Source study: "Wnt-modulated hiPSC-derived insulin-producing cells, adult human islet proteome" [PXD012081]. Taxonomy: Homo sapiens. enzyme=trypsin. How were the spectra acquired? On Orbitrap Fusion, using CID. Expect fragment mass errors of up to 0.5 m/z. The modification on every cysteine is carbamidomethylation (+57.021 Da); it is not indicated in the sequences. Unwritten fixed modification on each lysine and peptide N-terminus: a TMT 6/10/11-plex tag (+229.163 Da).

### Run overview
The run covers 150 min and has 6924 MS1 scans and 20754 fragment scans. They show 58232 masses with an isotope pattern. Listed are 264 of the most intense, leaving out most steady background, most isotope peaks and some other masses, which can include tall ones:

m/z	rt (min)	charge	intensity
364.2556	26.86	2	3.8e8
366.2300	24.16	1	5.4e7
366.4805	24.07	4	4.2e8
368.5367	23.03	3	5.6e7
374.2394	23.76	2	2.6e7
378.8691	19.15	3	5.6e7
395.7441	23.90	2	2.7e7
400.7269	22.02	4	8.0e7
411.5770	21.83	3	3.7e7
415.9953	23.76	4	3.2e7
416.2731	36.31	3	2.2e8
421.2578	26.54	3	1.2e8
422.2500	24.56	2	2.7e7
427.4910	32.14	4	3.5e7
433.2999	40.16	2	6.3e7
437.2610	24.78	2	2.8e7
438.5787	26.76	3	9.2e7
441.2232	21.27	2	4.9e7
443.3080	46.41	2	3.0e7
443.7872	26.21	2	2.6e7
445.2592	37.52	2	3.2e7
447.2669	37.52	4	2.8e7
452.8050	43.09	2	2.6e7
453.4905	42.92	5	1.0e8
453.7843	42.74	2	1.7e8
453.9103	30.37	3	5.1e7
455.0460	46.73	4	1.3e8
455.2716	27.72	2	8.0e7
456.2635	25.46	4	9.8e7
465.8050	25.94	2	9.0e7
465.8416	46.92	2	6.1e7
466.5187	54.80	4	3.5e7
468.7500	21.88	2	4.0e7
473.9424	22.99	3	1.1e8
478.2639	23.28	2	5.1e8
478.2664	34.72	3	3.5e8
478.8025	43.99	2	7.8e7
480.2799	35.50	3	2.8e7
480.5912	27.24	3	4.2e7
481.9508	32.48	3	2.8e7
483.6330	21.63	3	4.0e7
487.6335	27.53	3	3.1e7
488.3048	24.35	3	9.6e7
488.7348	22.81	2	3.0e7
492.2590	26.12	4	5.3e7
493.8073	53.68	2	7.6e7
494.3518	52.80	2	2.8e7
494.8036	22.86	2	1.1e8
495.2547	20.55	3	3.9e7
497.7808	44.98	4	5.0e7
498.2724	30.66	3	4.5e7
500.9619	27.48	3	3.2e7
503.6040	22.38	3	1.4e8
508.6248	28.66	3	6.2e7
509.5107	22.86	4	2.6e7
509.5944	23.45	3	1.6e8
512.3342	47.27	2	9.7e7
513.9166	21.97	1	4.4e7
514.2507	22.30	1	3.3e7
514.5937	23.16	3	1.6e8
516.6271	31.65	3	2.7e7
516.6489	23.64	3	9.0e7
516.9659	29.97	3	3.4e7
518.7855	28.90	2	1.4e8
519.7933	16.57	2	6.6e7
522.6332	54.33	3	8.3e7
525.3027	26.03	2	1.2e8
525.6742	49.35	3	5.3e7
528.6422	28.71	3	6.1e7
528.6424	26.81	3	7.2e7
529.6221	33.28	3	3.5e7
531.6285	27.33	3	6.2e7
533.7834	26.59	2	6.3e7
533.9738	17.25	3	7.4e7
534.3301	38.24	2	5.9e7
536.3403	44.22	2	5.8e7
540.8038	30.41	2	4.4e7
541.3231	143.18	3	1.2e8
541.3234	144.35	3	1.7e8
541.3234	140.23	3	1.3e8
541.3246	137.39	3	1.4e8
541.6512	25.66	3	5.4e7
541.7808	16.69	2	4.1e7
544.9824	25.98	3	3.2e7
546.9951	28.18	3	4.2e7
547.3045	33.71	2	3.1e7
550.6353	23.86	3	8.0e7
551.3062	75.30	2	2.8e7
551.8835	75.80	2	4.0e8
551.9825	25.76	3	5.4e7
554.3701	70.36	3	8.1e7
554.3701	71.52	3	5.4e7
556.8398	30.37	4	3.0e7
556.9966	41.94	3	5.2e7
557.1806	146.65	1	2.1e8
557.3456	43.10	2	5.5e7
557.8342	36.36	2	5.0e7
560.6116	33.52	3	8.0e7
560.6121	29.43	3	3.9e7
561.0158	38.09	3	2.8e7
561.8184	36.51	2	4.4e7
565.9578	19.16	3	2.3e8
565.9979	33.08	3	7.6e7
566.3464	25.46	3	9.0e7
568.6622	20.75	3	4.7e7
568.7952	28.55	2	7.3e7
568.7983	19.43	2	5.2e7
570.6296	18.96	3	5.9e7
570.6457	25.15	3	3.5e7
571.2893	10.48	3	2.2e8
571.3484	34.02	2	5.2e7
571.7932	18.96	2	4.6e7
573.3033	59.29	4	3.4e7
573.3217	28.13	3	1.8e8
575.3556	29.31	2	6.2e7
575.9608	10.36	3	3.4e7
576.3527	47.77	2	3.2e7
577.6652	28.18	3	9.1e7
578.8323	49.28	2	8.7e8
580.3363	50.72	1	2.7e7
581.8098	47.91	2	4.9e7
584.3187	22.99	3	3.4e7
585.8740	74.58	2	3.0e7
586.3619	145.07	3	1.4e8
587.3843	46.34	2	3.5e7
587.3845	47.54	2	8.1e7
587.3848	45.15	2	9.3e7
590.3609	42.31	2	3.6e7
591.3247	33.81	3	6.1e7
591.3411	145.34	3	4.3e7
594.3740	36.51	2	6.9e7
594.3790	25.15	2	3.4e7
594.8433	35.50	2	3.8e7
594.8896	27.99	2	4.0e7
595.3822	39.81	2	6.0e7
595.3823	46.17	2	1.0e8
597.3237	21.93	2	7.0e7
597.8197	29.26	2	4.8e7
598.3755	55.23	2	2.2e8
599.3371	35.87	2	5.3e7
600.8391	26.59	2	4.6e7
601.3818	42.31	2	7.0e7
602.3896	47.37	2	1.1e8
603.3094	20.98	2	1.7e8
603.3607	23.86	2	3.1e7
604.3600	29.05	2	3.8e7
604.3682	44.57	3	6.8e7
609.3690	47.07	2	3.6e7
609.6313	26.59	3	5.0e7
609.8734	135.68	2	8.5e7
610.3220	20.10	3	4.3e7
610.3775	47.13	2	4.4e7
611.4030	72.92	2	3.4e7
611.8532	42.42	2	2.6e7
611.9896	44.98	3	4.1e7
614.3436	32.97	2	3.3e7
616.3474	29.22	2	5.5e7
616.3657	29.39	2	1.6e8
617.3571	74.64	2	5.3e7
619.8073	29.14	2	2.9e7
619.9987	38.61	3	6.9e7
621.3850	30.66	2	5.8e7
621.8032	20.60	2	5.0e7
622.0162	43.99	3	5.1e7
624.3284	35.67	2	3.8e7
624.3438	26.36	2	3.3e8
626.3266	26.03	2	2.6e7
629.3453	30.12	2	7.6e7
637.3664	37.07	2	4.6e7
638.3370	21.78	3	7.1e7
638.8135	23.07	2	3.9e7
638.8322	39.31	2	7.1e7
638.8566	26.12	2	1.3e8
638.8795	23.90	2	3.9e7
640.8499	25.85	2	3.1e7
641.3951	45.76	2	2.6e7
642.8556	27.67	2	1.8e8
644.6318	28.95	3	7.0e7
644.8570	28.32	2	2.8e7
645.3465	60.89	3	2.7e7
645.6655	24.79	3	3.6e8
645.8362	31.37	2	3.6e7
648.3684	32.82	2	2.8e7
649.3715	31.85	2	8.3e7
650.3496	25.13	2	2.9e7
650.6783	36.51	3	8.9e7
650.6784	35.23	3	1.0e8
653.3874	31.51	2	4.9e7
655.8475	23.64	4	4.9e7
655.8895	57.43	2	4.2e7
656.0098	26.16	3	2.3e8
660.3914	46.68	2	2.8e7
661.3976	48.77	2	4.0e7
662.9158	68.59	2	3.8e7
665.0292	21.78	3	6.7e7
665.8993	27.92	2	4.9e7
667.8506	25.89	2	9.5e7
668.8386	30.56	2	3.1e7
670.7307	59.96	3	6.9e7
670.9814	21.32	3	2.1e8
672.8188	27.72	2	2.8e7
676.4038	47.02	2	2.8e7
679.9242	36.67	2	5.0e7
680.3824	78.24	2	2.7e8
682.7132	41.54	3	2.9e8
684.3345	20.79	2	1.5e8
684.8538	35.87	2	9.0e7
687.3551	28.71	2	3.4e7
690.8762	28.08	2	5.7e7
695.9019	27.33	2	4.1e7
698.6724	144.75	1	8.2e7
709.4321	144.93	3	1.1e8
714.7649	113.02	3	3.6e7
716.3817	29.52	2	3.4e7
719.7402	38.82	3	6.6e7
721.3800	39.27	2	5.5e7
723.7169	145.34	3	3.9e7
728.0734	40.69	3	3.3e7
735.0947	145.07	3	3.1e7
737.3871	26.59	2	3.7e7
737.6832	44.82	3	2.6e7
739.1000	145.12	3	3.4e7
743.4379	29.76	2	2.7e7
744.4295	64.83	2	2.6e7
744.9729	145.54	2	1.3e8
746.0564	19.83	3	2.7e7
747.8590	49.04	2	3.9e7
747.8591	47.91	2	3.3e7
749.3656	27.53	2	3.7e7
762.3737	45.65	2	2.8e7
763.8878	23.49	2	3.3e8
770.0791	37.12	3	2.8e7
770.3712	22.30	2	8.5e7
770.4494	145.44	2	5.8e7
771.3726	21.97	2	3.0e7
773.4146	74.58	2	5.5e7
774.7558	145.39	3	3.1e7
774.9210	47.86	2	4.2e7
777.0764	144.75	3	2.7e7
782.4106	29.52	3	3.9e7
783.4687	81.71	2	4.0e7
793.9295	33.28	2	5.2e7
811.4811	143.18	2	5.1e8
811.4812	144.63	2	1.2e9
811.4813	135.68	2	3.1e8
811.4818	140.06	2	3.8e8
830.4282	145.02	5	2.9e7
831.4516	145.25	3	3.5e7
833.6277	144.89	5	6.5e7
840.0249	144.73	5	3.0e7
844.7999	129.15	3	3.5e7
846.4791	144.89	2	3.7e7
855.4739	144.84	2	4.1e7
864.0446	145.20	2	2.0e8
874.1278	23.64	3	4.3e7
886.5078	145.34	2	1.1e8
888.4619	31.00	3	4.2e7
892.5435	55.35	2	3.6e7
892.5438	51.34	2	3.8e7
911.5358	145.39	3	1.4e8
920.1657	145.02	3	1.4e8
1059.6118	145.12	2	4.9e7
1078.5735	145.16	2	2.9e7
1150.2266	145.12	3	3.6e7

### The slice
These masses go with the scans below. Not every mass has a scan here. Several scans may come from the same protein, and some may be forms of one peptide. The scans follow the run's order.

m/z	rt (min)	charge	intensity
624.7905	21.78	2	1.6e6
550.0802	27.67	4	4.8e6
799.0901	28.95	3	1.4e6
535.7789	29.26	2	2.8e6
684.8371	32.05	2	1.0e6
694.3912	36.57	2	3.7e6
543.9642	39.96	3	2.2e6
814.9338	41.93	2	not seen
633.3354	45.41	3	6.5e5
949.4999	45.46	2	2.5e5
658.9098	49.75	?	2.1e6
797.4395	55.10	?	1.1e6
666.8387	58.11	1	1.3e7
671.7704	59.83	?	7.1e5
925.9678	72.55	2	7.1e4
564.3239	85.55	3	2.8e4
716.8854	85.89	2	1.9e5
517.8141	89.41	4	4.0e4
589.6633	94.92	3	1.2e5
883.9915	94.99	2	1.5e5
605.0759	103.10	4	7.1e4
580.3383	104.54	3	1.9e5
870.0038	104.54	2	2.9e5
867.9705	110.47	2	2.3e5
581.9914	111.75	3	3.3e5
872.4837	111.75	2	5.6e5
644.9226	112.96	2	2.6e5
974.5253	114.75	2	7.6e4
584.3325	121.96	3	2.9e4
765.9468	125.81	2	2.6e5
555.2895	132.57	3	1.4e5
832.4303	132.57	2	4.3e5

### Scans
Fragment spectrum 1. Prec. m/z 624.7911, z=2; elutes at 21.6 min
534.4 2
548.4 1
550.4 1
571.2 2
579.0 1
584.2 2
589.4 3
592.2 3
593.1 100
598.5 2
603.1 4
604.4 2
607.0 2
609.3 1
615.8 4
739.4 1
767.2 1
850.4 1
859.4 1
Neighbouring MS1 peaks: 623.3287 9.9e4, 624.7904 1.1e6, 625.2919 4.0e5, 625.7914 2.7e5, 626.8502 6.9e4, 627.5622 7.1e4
Peak labels: 615.8 -> precursor-H2O^2+
Top candidate: CLTYM[Oxidation]CR
Est. probability: 90%
Protein: Armadillo repeat-containing protein 8 (ARMC8, Q8IUR7)

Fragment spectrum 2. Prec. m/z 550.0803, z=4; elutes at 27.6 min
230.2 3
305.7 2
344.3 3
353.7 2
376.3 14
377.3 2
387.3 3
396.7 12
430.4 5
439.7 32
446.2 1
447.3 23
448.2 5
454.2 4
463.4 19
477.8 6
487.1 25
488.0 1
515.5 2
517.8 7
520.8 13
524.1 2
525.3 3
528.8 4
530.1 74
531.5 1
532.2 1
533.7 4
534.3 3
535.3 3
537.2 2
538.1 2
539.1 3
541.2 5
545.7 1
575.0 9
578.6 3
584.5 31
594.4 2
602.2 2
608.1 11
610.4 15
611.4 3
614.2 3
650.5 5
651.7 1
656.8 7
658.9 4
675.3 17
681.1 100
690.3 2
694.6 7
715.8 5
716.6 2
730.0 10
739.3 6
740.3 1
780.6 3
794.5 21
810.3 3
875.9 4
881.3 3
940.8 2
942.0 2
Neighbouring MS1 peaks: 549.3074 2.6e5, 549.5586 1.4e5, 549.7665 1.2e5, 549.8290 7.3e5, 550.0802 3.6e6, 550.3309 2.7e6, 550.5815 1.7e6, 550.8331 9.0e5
Peak labels: 376.3 -> y1 +K; 447.3 -> y2 +A; 610.4 -> y3 +Y; 739.3 -> y4 +E; 658.9 -> b5^2+; 439.7 -> b5^3+; 694.6 -> b6^2+ +A; 463.4 -> b6^3+; 730.0 -> b7^2+ +A; 487.1 -> b7^3+; 794.5 -> b8^2+ +E; 584.5 -> b9^3+ +Y; 608.1 -> b10^3+ +A; 396.7 -> y5-H2O^2+; 530.1 -> b3^2+ or b8^3+; 377.3 -> y1 M+1; 448.2 -> y2 M+1; 611.4 -> y3 M+1; 740.3 -> y4 M+1
Top candidate: KNKEEAAEYAK
Est. probability: 99%
Protein: Small ribosomal subunit protein eS6 (RPS6, P62753)

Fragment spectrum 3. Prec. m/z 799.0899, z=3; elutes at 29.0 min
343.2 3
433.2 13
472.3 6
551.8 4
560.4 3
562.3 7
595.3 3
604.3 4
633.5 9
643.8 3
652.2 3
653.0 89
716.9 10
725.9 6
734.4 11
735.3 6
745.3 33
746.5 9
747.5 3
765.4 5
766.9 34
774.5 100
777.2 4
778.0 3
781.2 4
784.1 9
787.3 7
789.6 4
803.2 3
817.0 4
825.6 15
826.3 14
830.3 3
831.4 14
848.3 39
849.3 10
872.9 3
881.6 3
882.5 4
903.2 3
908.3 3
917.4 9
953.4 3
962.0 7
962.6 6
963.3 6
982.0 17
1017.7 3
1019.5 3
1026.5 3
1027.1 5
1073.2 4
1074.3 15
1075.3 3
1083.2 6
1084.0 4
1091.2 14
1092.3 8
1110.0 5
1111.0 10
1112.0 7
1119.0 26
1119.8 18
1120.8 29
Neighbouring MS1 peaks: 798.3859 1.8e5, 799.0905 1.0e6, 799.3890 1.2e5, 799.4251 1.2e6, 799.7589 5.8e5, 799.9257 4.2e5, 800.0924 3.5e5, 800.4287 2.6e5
Peak labels: 433.2 -> y2 +GK; 562.3 -> y3 +E; 633.5 -> y4 +A; 734.4 -> y5 +T; 848.3 -> y6 +N; 963.3 -> y7 +N[Deamidated]; 825.6 -> y11^2+; 962.6 -> y14^2+ +SAD; 1027.1 -> y15^2+ +E; 343.2 -> b1 +L; 472.3 -> b2 +E; 745.3 -> b5 +SAD; 653.0 -> b8^2+ +KSD; 716.9 -> b9^2+ +Q; 774.5 -> b10^2+ +N[Deamidated]; 917.4 -> b13^2+ +NTA; 982.0 -> b14^2+ +E; 831.4 -> b11^2+ or y6-NH3; 735.3 -> y5 M+1; 746.5 -> b5 M+1; 849.3 -> y6 M+1
Top candidate: LESADKSDQN[Deamidated]NTAEGK
Est. probability: 80%
Alternative assignments: LESADKSDQNN[Deamidated]TAEGK, 15%
Positional isomers that this scan does not fully resolve.
Protein: THUMP domain-containing protein 1 (THUMPD1, Q9NXG2)

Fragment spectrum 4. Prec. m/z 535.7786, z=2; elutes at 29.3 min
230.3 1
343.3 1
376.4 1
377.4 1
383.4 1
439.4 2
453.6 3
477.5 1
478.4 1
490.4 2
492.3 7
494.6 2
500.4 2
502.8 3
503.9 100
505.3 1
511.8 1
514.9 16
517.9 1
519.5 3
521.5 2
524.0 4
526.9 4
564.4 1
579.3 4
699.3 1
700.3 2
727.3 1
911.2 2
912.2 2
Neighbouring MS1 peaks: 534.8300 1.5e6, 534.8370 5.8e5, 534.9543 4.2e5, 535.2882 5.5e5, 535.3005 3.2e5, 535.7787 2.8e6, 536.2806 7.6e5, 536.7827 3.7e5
Peak labels: 579.3 -> y5; 492.3 -> b2 +FD; 526.9 -> precursor-H2O^2+
Top candidate: FDM[Oxidation]GSLR
Est. probability: 25%
Protein: TNF receptor-associated factor 6 (TRAF6, Q9Y4K3), if the peptide is right

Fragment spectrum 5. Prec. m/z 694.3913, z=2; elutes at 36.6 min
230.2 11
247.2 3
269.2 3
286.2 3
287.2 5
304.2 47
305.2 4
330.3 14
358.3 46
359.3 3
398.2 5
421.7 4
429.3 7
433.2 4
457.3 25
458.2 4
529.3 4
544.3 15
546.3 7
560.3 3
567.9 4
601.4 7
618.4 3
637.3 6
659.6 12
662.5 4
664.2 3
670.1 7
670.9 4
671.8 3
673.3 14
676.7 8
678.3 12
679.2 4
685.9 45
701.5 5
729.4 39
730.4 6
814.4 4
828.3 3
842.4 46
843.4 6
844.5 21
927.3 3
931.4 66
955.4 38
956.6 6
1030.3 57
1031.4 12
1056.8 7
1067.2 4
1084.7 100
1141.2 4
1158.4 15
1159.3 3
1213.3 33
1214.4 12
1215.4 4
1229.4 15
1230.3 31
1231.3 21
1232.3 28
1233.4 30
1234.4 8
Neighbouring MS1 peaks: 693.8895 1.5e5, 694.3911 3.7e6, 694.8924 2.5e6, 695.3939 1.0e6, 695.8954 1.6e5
Peak labels: 304.2 -> y2 +ER; 433.2 -> y3 +E; 546.3 -> y4 +L; 659.6 -> y5 +L; 844.5 -> y7 +GQ; 931.4 -> y8 +S; 1030.3 -> y9 +V; 358.3 -> b1 +Q; 457.3 -> b2 +V; 544.3 -> b3 +S; 601.4 -> b4 +G; 729.4 -> b5 +Q; 842.4 -> b6 +L; 955.4 -> b7 +L; 1084.7 -> b8 +E; 286.2 -> y2-H2O; 287.2 -> y2-NH3; 529.3 -> y4-NH3; 429.3 -> a2; 330.3 -> a1 or y5^2+; 359.3 -> b1 M+1; 458.2 -> b2 M+1; 730.4 -> b5 M+1; 843.4 -> b6 M+1; 1031.4 -> y9 M+1
Top candidate: QVSGQLLEER
Est. probability: 99%
Protein: Mitotic spindle assembly checkpoint protein MAD1 (MAD1L1, Q9Y6D9)

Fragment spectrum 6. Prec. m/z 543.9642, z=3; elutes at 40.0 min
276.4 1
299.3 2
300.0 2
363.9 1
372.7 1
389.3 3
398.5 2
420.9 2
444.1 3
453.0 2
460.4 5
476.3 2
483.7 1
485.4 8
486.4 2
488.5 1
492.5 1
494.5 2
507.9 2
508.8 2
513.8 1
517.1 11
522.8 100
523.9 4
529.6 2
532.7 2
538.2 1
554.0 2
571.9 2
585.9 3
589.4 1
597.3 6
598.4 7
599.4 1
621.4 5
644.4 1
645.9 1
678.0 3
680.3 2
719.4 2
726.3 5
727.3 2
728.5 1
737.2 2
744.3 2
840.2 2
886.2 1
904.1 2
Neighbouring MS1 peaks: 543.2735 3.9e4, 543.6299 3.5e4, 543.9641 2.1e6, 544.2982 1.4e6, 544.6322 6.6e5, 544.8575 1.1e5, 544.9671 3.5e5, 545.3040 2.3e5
Peak labels: 389.3 -> y3 +LTR; 460.4 -> y4 +A; 597.3 -> y5 +H; 453.0 -> y7^2+ +CM[Oxidation]; 485.4 -> b3 +IAA; 598.4 -> b4 +L; 585.9 -> b8^2+; 621.4 -> b9^2+ +A; 678.0 -> b10^2+ +L; 719.4 -> b11-H2O^2+; 517.1 -> y8^2+ or b7^2+; 486.4 -> b3 M+1; 599.4 -> b4 M+1
Top candidate: IAALQCM[Oxidation]HALTR
Est. probability: 99%
Protein: MMS19 nucleotide excision repair protein homolog (MMS19, Q96T76)

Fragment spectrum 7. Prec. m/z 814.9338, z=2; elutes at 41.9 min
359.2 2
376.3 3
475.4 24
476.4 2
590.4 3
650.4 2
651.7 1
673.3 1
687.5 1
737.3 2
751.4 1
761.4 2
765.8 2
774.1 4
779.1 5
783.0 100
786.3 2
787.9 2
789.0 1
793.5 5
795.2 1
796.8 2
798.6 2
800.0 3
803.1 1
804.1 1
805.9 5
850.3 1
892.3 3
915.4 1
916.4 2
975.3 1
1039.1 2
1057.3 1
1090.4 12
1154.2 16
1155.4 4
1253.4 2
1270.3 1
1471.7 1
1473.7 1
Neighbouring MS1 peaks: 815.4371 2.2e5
Peak labels: 376.3 -> y1 +K; 475.4 -> y2 +V; 590.4 -> y3 +N[Deamidated]; 779.1 -> b4; 892.3 -> b5 +L; 1154.2 -> b7 +M[Oxidation]N[Deamidated]; 1253.4 -> b8 +V; 1090.4 -> y7-NH3; 761.4 -> b4-H2O; 805.9 -> precursor-H2O^2+; 476.4 -> y2 M+1; 1155.4 -> b7 M+1
Top candidate: EYQELM[Oxidation]N[Deamidated]VK
Est. probability: 99%
Protein: Keratin, type II cytoskeletal 8 (KRT8, P05787) (or a close relative)

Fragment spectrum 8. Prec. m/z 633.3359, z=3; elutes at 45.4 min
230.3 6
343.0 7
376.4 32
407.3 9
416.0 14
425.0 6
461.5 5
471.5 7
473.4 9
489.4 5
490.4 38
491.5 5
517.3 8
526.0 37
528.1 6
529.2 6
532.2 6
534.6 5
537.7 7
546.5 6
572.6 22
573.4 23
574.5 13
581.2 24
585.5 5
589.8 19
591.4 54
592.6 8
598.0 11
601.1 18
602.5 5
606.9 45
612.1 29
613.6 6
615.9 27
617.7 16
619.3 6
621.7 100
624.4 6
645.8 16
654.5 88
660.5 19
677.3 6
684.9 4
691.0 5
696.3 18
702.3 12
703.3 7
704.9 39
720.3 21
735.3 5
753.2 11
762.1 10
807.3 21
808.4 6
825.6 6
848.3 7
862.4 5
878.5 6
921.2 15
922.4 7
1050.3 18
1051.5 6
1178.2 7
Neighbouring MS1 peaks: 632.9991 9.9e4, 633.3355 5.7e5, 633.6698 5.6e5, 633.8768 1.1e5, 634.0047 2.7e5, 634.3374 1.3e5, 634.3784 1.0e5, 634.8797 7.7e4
Peak labels: 376.4 -> y1 +K; 490.4 -> y2 +N; 591.4 -> y3 +T; 425.0 -> y5^2+ +QE; 489.4 -> y6^2+ +E; 546.5 -> y7^2+ +N; 573.4 -> b3 +ETL; 660.5 -> b4 +S; 807.3 -> b5 +F; 461.5 -> b6^2+ +N; 526.0 -> b7^2+ +E; 589.8 -> b8^2+ +Q; 654.5 -> b9^2+ +E; 704.9 -> b10^2+ +T; 762.1 -> b11^2+ +N; 473.4 -> y2-NH3; 702.3 -> y4-H2O; 753.2 -> b11-H2O^2+; 720.3 -> y4 or y10^2+; 491.5 -> y2 M+1; 592.6 -> y3 M+1; 703.3 -> y4-H2O M+1; 808.4 -> b5 M+1
Top candidate: ETLSFNEQETNK
Est. probability: 99%
Protein: Intraflagellar transport protein 140 homolog (IFT140, Q96RY7)

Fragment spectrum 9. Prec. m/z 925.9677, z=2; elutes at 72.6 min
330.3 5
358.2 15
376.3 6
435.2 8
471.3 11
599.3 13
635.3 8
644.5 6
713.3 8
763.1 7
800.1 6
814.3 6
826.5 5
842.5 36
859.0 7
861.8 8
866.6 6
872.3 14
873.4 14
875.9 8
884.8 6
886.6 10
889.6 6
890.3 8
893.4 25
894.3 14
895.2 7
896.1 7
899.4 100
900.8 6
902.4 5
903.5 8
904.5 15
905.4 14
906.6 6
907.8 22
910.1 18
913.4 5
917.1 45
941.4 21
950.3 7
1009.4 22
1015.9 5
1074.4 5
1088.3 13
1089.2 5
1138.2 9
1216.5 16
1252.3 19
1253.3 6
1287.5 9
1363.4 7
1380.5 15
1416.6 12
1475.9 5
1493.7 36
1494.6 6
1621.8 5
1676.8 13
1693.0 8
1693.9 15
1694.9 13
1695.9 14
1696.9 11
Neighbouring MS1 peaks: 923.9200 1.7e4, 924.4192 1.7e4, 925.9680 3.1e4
Peak labels: 435.2 -> y3 +MER; 635.3 -> y5 +AE; 763.1 -> y6 +Q; 910.1 -> y7 +F; 1009.4 -> y8 +V; 1138.2 -> y9 +E; 1252.3 -> y10 +N; 1380.5 -> y11 +Q; 1493.7 -> y12 +L; 358.2 -> b1 +Q; 471.3 -> b2 +L; 599.3 -> b3 +Q; 713.3 -> b4 +N; 842.5 -> b5 +E; 941.4 -> b6 +V; 1088.3 -> b7 +F; 1216.5 -> b8 +Q; 1287.5 -> b9 +A; 1416.6 -> b10 +E; 1676.8 -> b12 +ME; 893.4 -> y7-NH3; 1363.4 -> y11-NH3; 330.3 -> a1; 814.3 -> a5; 913.4 -> a6; 917.1 -> precursor-H2O^2+; 894.3 -> y7-NH3 M+1; 1089.2 -> b7 M+1; 1253.3 -> y10 M+1; 1494.6 -> y12 M+1
Top candidate: QLQNEVFQAEMER
Est. probability: 99%
Protein: UPF0606 protein KIAA1549 (KIAA1549, Q9HCM3)

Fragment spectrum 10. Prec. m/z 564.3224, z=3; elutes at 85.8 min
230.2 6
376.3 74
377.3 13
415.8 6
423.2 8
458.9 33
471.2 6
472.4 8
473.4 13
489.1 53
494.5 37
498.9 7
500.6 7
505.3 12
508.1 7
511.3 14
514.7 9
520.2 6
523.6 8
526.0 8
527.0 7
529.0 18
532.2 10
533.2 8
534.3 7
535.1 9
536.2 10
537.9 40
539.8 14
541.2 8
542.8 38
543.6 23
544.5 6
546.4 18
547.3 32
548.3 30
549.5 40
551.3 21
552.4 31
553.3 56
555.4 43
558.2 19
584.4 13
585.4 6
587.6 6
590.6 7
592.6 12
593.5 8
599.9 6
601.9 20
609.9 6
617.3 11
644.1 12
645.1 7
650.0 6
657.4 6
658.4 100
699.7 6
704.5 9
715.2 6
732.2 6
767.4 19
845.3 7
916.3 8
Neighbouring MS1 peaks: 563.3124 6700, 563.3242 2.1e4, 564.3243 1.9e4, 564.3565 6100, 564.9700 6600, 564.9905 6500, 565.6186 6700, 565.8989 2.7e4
Peak labels: 376.3 -> y1 +K; 489.1 -> y2 +L; 617.3 -> y3 +Q; 704.5 -> y4 +S; 732.2 -> b4; 845.3 -> b5 +L; 423.2 -> b5^2+; 916.3 -> b6 +A; 458.9 -> b6^2+; 494.5 -> b7^2+ +A; 601.9 -> b9^2+ +SQ; 658.4 -> b10^2+ +L; 377.3 -> y1 M+1
Top candidate: CLN[Deamidated]NLAASQLK
Est. probability: 75%
Alternative assignments: CLNN[Deamidated]LAASQLK, 20%
Positional isomers that this scan does not fully resolve.
Protein: Peptidyl-prolyl cis-trans isomerase FKBP8 (FKBP8, Q14318)

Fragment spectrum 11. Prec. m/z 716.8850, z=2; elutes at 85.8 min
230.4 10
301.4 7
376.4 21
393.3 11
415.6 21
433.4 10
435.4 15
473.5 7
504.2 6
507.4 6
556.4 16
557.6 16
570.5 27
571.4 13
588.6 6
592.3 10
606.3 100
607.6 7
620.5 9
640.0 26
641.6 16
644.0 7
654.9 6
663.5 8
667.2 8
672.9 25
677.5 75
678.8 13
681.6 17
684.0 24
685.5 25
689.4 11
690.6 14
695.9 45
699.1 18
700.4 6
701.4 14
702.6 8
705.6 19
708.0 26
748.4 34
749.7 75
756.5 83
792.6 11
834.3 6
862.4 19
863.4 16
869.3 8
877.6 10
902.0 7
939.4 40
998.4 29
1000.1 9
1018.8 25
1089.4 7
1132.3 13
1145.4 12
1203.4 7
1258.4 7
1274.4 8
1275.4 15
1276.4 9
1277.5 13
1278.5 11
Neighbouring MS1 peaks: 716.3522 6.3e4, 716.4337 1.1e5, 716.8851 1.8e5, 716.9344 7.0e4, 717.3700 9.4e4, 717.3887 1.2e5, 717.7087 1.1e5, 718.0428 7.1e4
Peak labels: 435.4 -> y3 +FIR; 677.5 -> y5 +LE; 792.6 -> y6 +D; 1018.8 -> y8 +PE; 301.4 -> b1 +A; 415.6 -> b2 +N; 641.6 -> b4 +PE; 756.5 -> b5 +D; 869.3 -> b6 +L; 998.4 -> b7 +E; 708.0 -> precursor-H2O^2+
Top candidate: ANPEDLEFIR
Est. probability: 99%
Protein: TBC1 domain family member 25 (TBC1D25, Q3MII6)

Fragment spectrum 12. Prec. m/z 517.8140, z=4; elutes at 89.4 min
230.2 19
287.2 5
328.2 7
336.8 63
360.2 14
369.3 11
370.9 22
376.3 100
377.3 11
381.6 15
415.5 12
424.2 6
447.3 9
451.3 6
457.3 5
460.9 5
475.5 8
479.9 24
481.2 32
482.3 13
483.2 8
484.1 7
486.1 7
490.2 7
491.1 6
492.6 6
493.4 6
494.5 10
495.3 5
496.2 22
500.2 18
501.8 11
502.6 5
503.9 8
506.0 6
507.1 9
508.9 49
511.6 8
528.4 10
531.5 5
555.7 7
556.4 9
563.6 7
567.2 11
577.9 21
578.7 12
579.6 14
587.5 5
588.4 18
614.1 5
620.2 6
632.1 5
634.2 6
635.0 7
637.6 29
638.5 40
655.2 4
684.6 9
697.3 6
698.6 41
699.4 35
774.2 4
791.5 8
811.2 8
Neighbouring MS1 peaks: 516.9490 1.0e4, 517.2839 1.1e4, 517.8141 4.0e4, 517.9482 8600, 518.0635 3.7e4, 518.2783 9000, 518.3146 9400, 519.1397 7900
Peak labels: 369.3 -> y3 +PPR; 336.8 -> y5^2+ +FR; 587.5 -> b1 +K; 415.5 -> b3^2+ +LE; 479.9 -> b4^2+ +E; 528.4 -> b5^2+ +P; 577.9 -> b6^2+ +V
Top candidate: KLEEPVLEFRPPR
Est. probability: 99%
Protein: Zinc finger protein 532 (ZNF532, Q9HCE3)

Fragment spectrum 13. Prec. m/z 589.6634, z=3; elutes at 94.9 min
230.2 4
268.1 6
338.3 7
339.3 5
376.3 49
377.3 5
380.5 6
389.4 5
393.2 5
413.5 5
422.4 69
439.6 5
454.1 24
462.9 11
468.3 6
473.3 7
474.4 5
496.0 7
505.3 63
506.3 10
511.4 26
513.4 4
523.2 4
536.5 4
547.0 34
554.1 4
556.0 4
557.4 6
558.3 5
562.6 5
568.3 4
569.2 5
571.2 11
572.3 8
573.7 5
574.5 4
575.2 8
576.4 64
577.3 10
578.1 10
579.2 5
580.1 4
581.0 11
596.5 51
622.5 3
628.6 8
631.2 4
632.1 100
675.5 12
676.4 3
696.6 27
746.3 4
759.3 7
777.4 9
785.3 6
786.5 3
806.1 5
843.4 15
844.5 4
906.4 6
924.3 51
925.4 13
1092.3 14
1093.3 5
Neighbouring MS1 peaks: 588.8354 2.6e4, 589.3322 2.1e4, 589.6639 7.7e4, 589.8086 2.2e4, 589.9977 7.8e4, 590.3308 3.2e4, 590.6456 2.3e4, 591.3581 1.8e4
Peak labels: 376.3 -> y1 +K; 505.3 -> y2 +E; 576.4 -> y3 +A; 675.5 -> y4 +V; 422.4 -> y6^2+ +PA; 496.0 -> y7^2+ +F; 777.4 -> b5; 462.9 -> b6^2+ +F; 511.4 -> b7^2+ +P; 547.0 -> b8^2+ +A; 596.5 -> b9^2+ +V; 632.1 -> b10^2+ +A; 696.6 -> b11^2+ +E; 906.4 -> b6-H2O; 377.3 -> y1 M+1; 506.3 -> y2 M+1; 577.3 -> y3 M+1
Top candidate: IGM[Oxidation]ETFPAVAEK
Est. probability: 99%
Protein: Telomerase-binding protein EST1A (SMG6, Q86US8)

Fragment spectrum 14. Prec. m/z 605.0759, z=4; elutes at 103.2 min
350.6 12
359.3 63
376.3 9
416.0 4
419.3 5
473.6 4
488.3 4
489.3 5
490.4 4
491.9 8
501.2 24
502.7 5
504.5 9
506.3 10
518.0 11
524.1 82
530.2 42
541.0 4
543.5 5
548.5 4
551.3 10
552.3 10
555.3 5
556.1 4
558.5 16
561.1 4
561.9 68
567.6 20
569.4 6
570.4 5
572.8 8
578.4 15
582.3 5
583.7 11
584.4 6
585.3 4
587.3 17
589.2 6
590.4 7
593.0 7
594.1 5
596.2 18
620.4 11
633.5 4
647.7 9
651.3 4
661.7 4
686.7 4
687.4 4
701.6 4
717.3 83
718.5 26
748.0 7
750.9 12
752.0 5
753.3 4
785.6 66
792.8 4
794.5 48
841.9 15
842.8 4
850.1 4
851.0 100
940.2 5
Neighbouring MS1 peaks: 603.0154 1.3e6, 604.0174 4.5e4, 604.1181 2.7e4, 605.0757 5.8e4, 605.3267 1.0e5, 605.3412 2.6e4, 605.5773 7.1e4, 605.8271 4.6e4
Peak labels: no assignments
Top candidate: unassigned

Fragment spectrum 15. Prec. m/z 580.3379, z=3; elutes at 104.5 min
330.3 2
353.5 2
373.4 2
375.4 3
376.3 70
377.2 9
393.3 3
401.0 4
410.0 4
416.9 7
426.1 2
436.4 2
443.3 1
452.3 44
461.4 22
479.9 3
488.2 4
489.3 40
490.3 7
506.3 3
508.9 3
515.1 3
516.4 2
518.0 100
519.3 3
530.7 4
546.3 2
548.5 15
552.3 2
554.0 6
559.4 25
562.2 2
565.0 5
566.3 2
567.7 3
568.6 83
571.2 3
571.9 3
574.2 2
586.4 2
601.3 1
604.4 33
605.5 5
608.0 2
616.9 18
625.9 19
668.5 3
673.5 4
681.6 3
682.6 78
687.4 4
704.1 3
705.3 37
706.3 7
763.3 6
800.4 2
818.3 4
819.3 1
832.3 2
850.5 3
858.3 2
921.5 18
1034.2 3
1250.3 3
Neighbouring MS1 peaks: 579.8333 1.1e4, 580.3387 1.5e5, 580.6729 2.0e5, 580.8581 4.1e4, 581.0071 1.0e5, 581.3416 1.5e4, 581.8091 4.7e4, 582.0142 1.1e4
Peak labels: 376.3 -> y1 +K; 489.3 -> y2 +I; 604.4 -> y3 +D; 705.3 -> y4 +T; 393.3 -> b1 +Y; 763.3 -> b5; 850.5 -> b6 +S; 921.5 -> b7 +A; 461.4 -> b7^2+; 518.0 -> b8^2+ +I; 568.6 -> b9^2+ +T; 682.6 -> b11^2+ +DI; 586.4 -> y3-H2O; 687.4 -> y4-H2O; 800.4 -> y5-H2O; 452.3 -> b7-H2O^2+; 559.4 -> b9-H2O^2+ or b3-H2O; 616.9 -> b10-H2O^2+ or y10-NH3^2+; 377.2 -> y1 M+1; 605.5 -> y3 M+1; 706.3 -> y4 M+1
Top candidate: YPSSVSAITDIK
Est. probability: 99%
Protein: Armadillo repeat-containing protein 8 (ARMC8, Q8IUR7)

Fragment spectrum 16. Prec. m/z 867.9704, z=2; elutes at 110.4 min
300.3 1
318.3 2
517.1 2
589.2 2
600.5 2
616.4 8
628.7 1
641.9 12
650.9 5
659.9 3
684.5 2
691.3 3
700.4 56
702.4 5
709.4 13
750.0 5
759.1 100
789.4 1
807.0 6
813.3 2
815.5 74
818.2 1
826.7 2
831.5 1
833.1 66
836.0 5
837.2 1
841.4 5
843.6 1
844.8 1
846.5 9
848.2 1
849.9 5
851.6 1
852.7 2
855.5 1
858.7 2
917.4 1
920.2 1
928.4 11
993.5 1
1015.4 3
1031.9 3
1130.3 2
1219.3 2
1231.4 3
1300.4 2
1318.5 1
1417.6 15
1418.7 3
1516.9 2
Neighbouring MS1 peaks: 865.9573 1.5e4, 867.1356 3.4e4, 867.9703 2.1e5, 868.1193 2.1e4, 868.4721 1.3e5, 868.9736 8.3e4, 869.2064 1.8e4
Peak labels: 600.5 -> b3 +ELQ; 815.5 -> b5 +SQ; 928.4 -> b6 +I; 1015.4 -> b7 +S; 1130.3 -> b8 +D; 1231.4 -> b9 +T; 1318.5 -> b10 +S; 1417.6 -> b11 +V; 1300.4 -> b10-H2O; 1418.7 -> b11 M+1
Top candidate: ELQSQISDTSVVLS
Est. probability: 99%
Protein: Keratin, type II cytoskeletal 8 (KRT8, P05787) (or a close relative)

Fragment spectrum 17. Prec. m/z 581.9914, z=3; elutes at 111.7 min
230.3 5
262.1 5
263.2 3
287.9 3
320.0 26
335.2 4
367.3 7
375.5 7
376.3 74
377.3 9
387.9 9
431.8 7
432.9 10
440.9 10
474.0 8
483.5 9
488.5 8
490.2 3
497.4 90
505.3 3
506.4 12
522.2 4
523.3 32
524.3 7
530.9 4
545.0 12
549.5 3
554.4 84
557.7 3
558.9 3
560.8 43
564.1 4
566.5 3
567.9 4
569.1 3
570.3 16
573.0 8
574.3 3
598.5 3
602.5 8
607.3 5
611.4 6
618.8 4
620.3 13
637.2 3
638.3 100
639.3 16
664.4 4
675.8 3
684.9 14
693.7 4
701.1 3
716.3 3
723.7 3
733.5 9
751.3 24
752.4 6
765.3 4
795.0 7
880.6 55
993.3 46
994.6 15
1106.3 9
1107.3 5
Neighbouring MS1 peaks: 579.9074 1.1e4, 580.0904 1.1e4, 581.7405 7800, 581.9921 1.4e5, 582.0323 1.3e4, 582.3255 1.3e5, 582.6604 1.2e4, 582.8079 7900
Peak labels: 376.3 -> y1 +K; 523.3 -> y2 +M[Oxidation]; 638.3 -> y3 +D; 320.0 -> y3^2+; 751.3 -> y4 +L; 432.9 -> y5^2+ +I; 490.2 -> y6^2+ +D; 506.4 -> b2 +YI; 607.3 -> b3 +T; 664.4 -> b4 +G; 765.3 -> b5 +T; 880.6 -> b6 +D; 440.9 -> b6^2+; 497.4 -> b7^2+ +I; 684.9 -> b10^2+ +LDM[Oxidation]; 505.3 -> y2-H2O; 733.5 -> y4-H2O; 545.0 -> b8-H2O^2+; 620.3 -> y3-H2O or y9^2+; 377.3 -> y1 M+1; 524.3 -> y2 M+1; 639.3 -> y3 M+1; 752.4 -> y4 M+1
Top candidate: YITGTDILDM[Oxidation]K
Est. probability: 99%
Protein: Transmembrane emp24 domain-containing protein 5 (TMED5, Q9Y3A6)

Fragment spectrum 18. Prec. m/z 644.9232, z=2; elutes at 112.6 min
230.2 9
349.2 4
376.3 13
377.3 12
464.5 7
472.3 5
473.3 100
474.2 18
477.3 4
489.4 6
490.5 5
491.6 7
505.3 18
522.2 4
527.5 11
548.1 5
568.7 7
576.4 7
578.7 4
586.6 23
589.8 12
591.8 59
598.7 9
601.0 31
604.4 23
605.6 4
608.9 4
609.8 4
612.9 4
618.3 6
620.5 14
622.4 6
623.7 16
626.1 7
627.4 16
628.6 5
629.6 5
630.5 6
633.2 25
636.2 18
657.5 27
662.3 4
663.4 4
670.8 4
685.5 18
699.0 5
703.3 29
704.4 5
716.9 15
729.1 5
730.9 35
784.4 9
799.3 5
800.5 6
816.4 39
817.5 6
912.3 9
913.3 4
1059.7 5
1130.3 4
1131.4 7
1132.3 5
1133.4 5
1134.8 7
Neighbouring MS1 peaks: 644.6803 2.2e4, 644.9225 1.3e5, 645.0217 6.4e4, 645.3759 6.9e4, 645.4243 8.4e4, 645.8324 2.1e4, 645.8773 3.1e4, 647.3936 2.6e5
Peak labels: 376.3 -> y1 +K; 473.3 -> y2 +P; 685.5 -> y4 +VI; 784.4 -> y5 +V; 377.3 -> b1 +F; 505.3 -> b2 +Q; 604.4 -> b3 +V; 703.3 -> b4 +V; 816.4 -> b5 +I; 349.2 -> a1; 477.3 -> a2; 576.4 -> a3; 636.2 -> precursor-H2O^2+; 474.2 -> y2 M+1; 704.4 -> b4 M+1; 817.5 -> b5 M+1
Top candidate: FQVVIPK
Est. probability: 99%
Protein: Trafficking protein particle complex subunit 6A (TRAPPC6A, O75865)

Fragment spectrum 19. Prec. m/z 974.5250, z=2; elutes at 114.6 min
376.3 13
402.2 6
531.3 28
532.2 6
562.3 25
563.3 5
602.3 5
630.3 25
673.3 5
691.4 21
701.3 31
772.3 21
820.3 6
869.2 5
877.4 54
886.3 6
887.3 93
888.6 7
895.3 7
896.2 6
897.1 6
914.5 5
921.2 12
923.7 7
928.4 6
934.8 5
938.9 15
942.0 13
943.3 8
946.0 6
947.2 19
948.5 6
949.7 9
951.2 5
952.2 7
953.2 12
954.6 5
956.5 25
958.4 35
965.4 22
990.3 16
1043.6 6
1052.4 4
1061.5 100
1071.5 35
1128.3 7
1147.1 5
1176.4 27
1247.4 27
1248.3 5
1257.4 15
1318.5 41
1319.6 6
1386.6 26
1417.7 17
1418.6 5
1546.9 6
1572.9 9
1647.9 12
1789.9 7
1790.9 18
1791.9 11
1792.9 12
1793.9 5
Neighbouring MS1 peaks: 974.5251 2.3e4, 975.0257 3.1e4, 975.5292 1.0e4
Peak labels: 376.3 -> y1 +K; 562.3 -> y2 +W; 691.4 -> y3 +E; 820.3 -> y4 +E; 877.4 -> y5 +G; 990.3 -> y6 +L; 1061.5 -> y7 +A; 1176.4 -> y8 +D; 1247.4 -> y9 +A; 1318.5 -> y10 +A; 1417.7 -> y11 +V; 1546.9 -> y12 +E; 1647.9 -> y13 +T; 402.2 -> b2 +AT; 630.3 -> b4 +EV; 701.3 -> b5 +A; 772.3 -> b6 +A; 887.3 -> b7 +D; 958.4 -> b8 +A; 1071.5 -> b9 +L; 1128.3 -> b10 +G; 1257.4 -> b11 +E; 1386.6 -> b12 +E; 1572.9 -> b13 +W; 869.2 -> b7-H2O; 602.3 -> a4; 531.3 -> b3 or y7^2+; 965.4 -> precursor-H2O^2+; 563.3 -> y2 M+1; 1248.3 -> y9 M+1; 1319.6 -> y10 M+1; 1418.6 -> y11 M+1
Top candidate: ATEVAADALGEEWK
Est. probability: 99%
Protein: Small ribosomal subunit protein eS6 (RPS6, P62753)

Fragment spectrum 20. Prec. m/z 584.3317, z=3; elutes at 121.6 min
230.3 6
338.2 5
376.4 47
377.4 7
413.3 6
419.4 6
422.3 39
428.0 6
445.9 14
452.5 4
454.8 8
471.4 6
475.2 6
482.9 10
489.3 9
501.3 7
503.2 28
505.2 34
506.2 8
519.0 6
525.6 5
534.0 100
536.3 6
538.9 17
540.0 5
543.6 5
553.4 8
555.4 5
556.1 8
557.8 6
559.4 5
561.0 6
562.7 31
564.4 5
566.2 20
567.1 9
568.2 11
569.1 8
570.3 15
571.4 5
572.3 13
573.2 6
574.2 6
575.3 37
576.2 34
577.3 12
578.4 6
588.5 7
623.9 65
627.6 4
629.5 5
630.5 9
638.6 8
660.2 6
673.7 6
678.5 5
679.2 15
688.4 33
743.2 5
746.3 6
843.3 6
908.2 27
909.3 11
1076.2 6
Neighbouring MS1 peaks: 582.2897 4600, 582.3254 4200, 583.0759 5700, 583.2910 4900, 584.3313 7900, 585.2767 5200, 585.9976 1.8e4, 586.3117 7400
Compared with scan 13, this peptide measures about 16.00 Da lighter. Recurring here: scan 13's y1, y2 and y6^2+. Moved by the same mass, divided by the ion's charge: scan 13's b6^2+ to 454.8, b8^2+ to 538.9, b10^2+ to 623.9, b11^2+ to 688.4.
Peak labels: 376.4 -> y1 +K; 505.2 -> y2 +E; 746.3 -> y5 +AVA; 422.3 -> y6^2+ +P; 660.2 -> b4; 908.2 -> b6 +TF; 454.8 -> b6^2+; 538.9 -> b8^2+ +PA; 623.9 -> b10^2+ +VA; 688.4 -> b11^2+ +E; 445.9 -> b6-H2O^2+; 679.2 -> b11-H2O^2+; 503.2 -> b7^2+ or a3; 377.4 -> y1 M+1; 506.2 -> y2 M+1; 909.3 -> b6 M+1
Top candidate: IGMETFPAVAEK
Est. probability: 99%
Protein: Telomerase-binding protein EST1A (SMG6, Q86US8)

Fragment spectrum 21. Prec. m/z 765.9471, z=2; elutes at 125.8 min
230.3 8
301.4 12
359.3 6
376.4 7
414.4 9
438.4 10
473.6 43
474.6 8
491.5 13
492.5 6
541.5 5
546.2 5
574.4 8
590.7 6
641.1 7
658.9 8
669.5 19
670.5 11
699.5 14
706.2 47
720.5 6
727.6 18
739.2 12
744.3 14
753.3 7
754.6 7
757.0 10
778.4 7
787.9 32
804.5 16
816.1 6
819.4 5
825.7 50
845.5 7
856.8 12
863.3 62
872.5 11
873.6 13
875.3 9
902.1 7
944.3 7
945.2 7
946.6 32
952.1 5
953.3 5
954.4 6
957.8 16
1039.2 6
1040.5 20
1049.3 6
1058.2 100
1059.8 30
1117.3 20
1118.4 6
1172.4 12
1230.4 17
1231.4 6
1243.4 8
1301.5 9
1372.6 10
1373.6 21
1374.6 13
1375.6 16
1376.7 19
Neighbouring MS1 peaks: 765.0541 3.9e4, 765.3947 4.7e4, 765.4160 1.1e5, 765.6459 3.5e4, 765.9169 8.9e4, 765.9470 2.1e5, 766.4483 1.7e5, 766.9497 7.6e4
Peak labels: 359.3 -> y3 +ALR; 727.6 -> y7; 856.8 -> y8 +E; 957.8 -> y9 +T; 301.4 -> b1 +A; 414.4 -> b2 +L; 574.4 -> b3 +C; 804.5 -> b5 +TE; 875.3 -> b6 +A; 946.6 -> b7 +A; 1059.8 -> b8 +L; 757.0 -> precursor-H2O^2+
Top candidate: ALCTEAALIALR
Est. probability: 99%
Protein: ATPase family AAA domain-containing protein 2B (ATAD2B, Q9ULI0)

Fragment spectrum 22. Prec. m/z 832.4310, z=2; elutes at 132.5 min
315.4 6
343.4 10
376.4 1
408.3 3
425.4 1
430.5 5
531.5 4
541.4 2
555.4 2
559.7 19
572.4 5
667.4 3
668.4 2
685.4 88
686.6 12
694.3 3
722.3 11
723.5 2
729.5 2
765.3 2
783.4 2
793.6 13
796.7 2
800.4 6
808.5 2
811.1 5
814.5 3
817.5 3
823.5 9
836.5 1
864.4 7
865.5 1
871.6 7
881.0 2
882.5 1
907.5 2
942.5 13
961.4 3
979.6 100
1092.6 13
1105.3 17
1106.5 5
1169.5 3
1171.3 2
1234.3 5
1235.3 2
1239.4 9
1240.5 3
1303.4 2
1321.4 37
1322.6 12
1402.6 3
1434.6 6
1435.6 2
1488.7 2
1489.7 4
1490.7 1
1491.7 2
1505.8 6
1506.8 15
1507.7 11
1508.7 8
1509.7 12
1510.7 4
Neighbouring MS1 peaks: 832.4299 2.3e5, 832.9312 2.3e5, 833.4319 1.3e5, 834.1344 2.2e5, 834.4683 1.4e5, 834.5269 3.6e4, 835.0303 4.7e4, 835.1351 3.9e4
Peak labels: 572.4 -> y4; 685.4 -> y5 +I; 800.4 -> y6 +D; 871.6 -> y7 +A; 942.5 -> y8 +A; 1105.3 -> y9 +Y; 1321.4 -> y11 +SE; 343.4 -> b1 +I; 430.5 -> b2 +S; 722.3 -> b4 +EY; 793.6 -> b5 +A; 864.4 -> b6 +A; 979.6 -> b7 +D; 1092.6 -> b8 +I; 1402.6 -> b10 +FY; 1489.7 -> b11 +S; 408.3 -> y3-NH3; 555.4 -> y4-NH3; 667.4 -> y5-H2O; 961.4 -> b7-H2O; 315.4 -> a1; 531.5 -> a3; 694.3 -> a4; 823.5 -> precursor-H2O^2+; 723.5 -> b4 M+1; 865.5 -> b6 M+1; 1106.5 -> y9 M+1; 1322.6 -> y11 M+1; 1490.7 -> b11 M+1
Top candidate: ISEYAADIFYSR
Est. probability: 99%
Protein: Ubiquitin carboxyl-terminal hydrolase 48 (USP48, Q86UV5)

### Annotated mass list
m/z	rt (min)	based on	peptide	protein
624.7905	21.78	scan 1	CLTYM[Oxidation]CR	ARMC8
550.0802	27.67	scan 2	KNKEEAAEYAK	RPS6
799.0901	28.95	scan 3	LESADKSDQN[Deamidated]NTAEGK (site uncertain)	THUMPD1
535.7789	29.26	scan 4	FDM[Oxidation]GSLR (only a guess)	TRAF6, if the peptide is right
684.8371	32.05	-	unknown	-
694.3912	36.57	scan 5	QVSGQLLEER	MAD1L1
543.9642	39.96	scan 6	IAALQCM[Oxidation]HALTR	MMS19
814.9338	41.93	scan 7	EYQELM[Oxidation]N[Deamidated]VK	KRT8 (or a close relative)
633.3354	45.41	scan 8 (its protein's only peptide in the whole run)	ETLSFNEQETNK	IFT140 (rests on one peptide)
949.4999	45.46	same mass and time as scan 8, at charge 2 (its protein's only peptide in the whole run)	ETLSFNEQETNK	IFT140 (rests on one peptide)
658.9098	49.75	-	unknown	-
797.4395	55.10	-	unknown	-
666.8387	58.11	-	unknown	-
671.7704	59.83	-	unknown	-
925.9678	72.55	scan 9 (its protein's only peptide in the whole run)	QLQNEVFQAEMER	KIAA1549 (rests on one peptide)
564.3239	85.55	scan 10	CLN[Deamidated]NLAASQLK (site uncertain)	FKBP8
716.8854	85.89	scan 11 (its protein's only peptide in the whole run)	ANPEDLEFIR	TBC1D25 (rests on one peptide)
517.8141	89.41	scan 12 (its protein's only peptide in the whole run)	KLEEPVLEFRPPR	ZNF532 (rests on one peptide)
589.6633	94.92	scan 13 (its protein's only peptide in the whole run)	IGM[Oxidation]ETFPAVAEK	SMG6 (rests on one peptide)
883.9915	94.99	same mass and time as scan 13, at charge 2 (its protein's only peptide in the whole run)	IGM[Oxidation]ETFPAVAEK	SMG6 (rests on one peptide)
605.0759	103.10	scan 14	unknown	-
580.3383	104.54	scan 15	YPSSVSAITDIK	ARMC8
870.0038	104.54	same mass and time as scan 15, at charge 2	YPSSVSAITDIK	ARMC8
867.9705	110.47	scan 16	ELQSQISDTSVVLS	KRT8 (or a close relative)
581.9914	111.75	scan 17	YITGTDILDM[Oxidation]K	TMED5
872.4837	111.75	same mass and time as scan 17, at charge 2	YITGTDILDM[Oxidation]K	TMED5
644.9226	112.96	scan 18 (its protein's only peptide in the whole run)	FQVVIPK	TRAPPC6A (rests on one peptide)
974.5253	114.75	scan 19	ATEVAADALGEEWK	RPS6
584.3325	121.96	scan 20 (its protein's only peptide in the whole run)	IGMETFPAVAEK	SMG6 (rests on one peptide)
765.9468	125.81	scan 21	ALCTEAALIALR	ATAD2B
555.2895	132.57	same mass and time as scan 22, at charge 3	ISEYAADIFYSR	USP48
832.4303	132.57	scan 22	ISEYAADIFYSR	USP48

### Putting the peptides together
- Scans 1 and 15: 2 peptides of Armadillo repeat-containing protein 8 (ARMC8, Q8IUR7). These scans cover residues 259-265 and 334-345 of its 673 residues.
- Scans 2 and 19: 2 peptides of Small ribosomal subunit protein eS6 (RPS6, P62753). These scans cover residues 33-46 and 201-211 of its 249 residues.
- Scans 7 and 16: 2 peptides of Keratin, type II cytoskeletal 8 (KRT8, P05787). These scans cover residues 234-247 and 373-381 of its 483 residues. Each could also come from a close relative.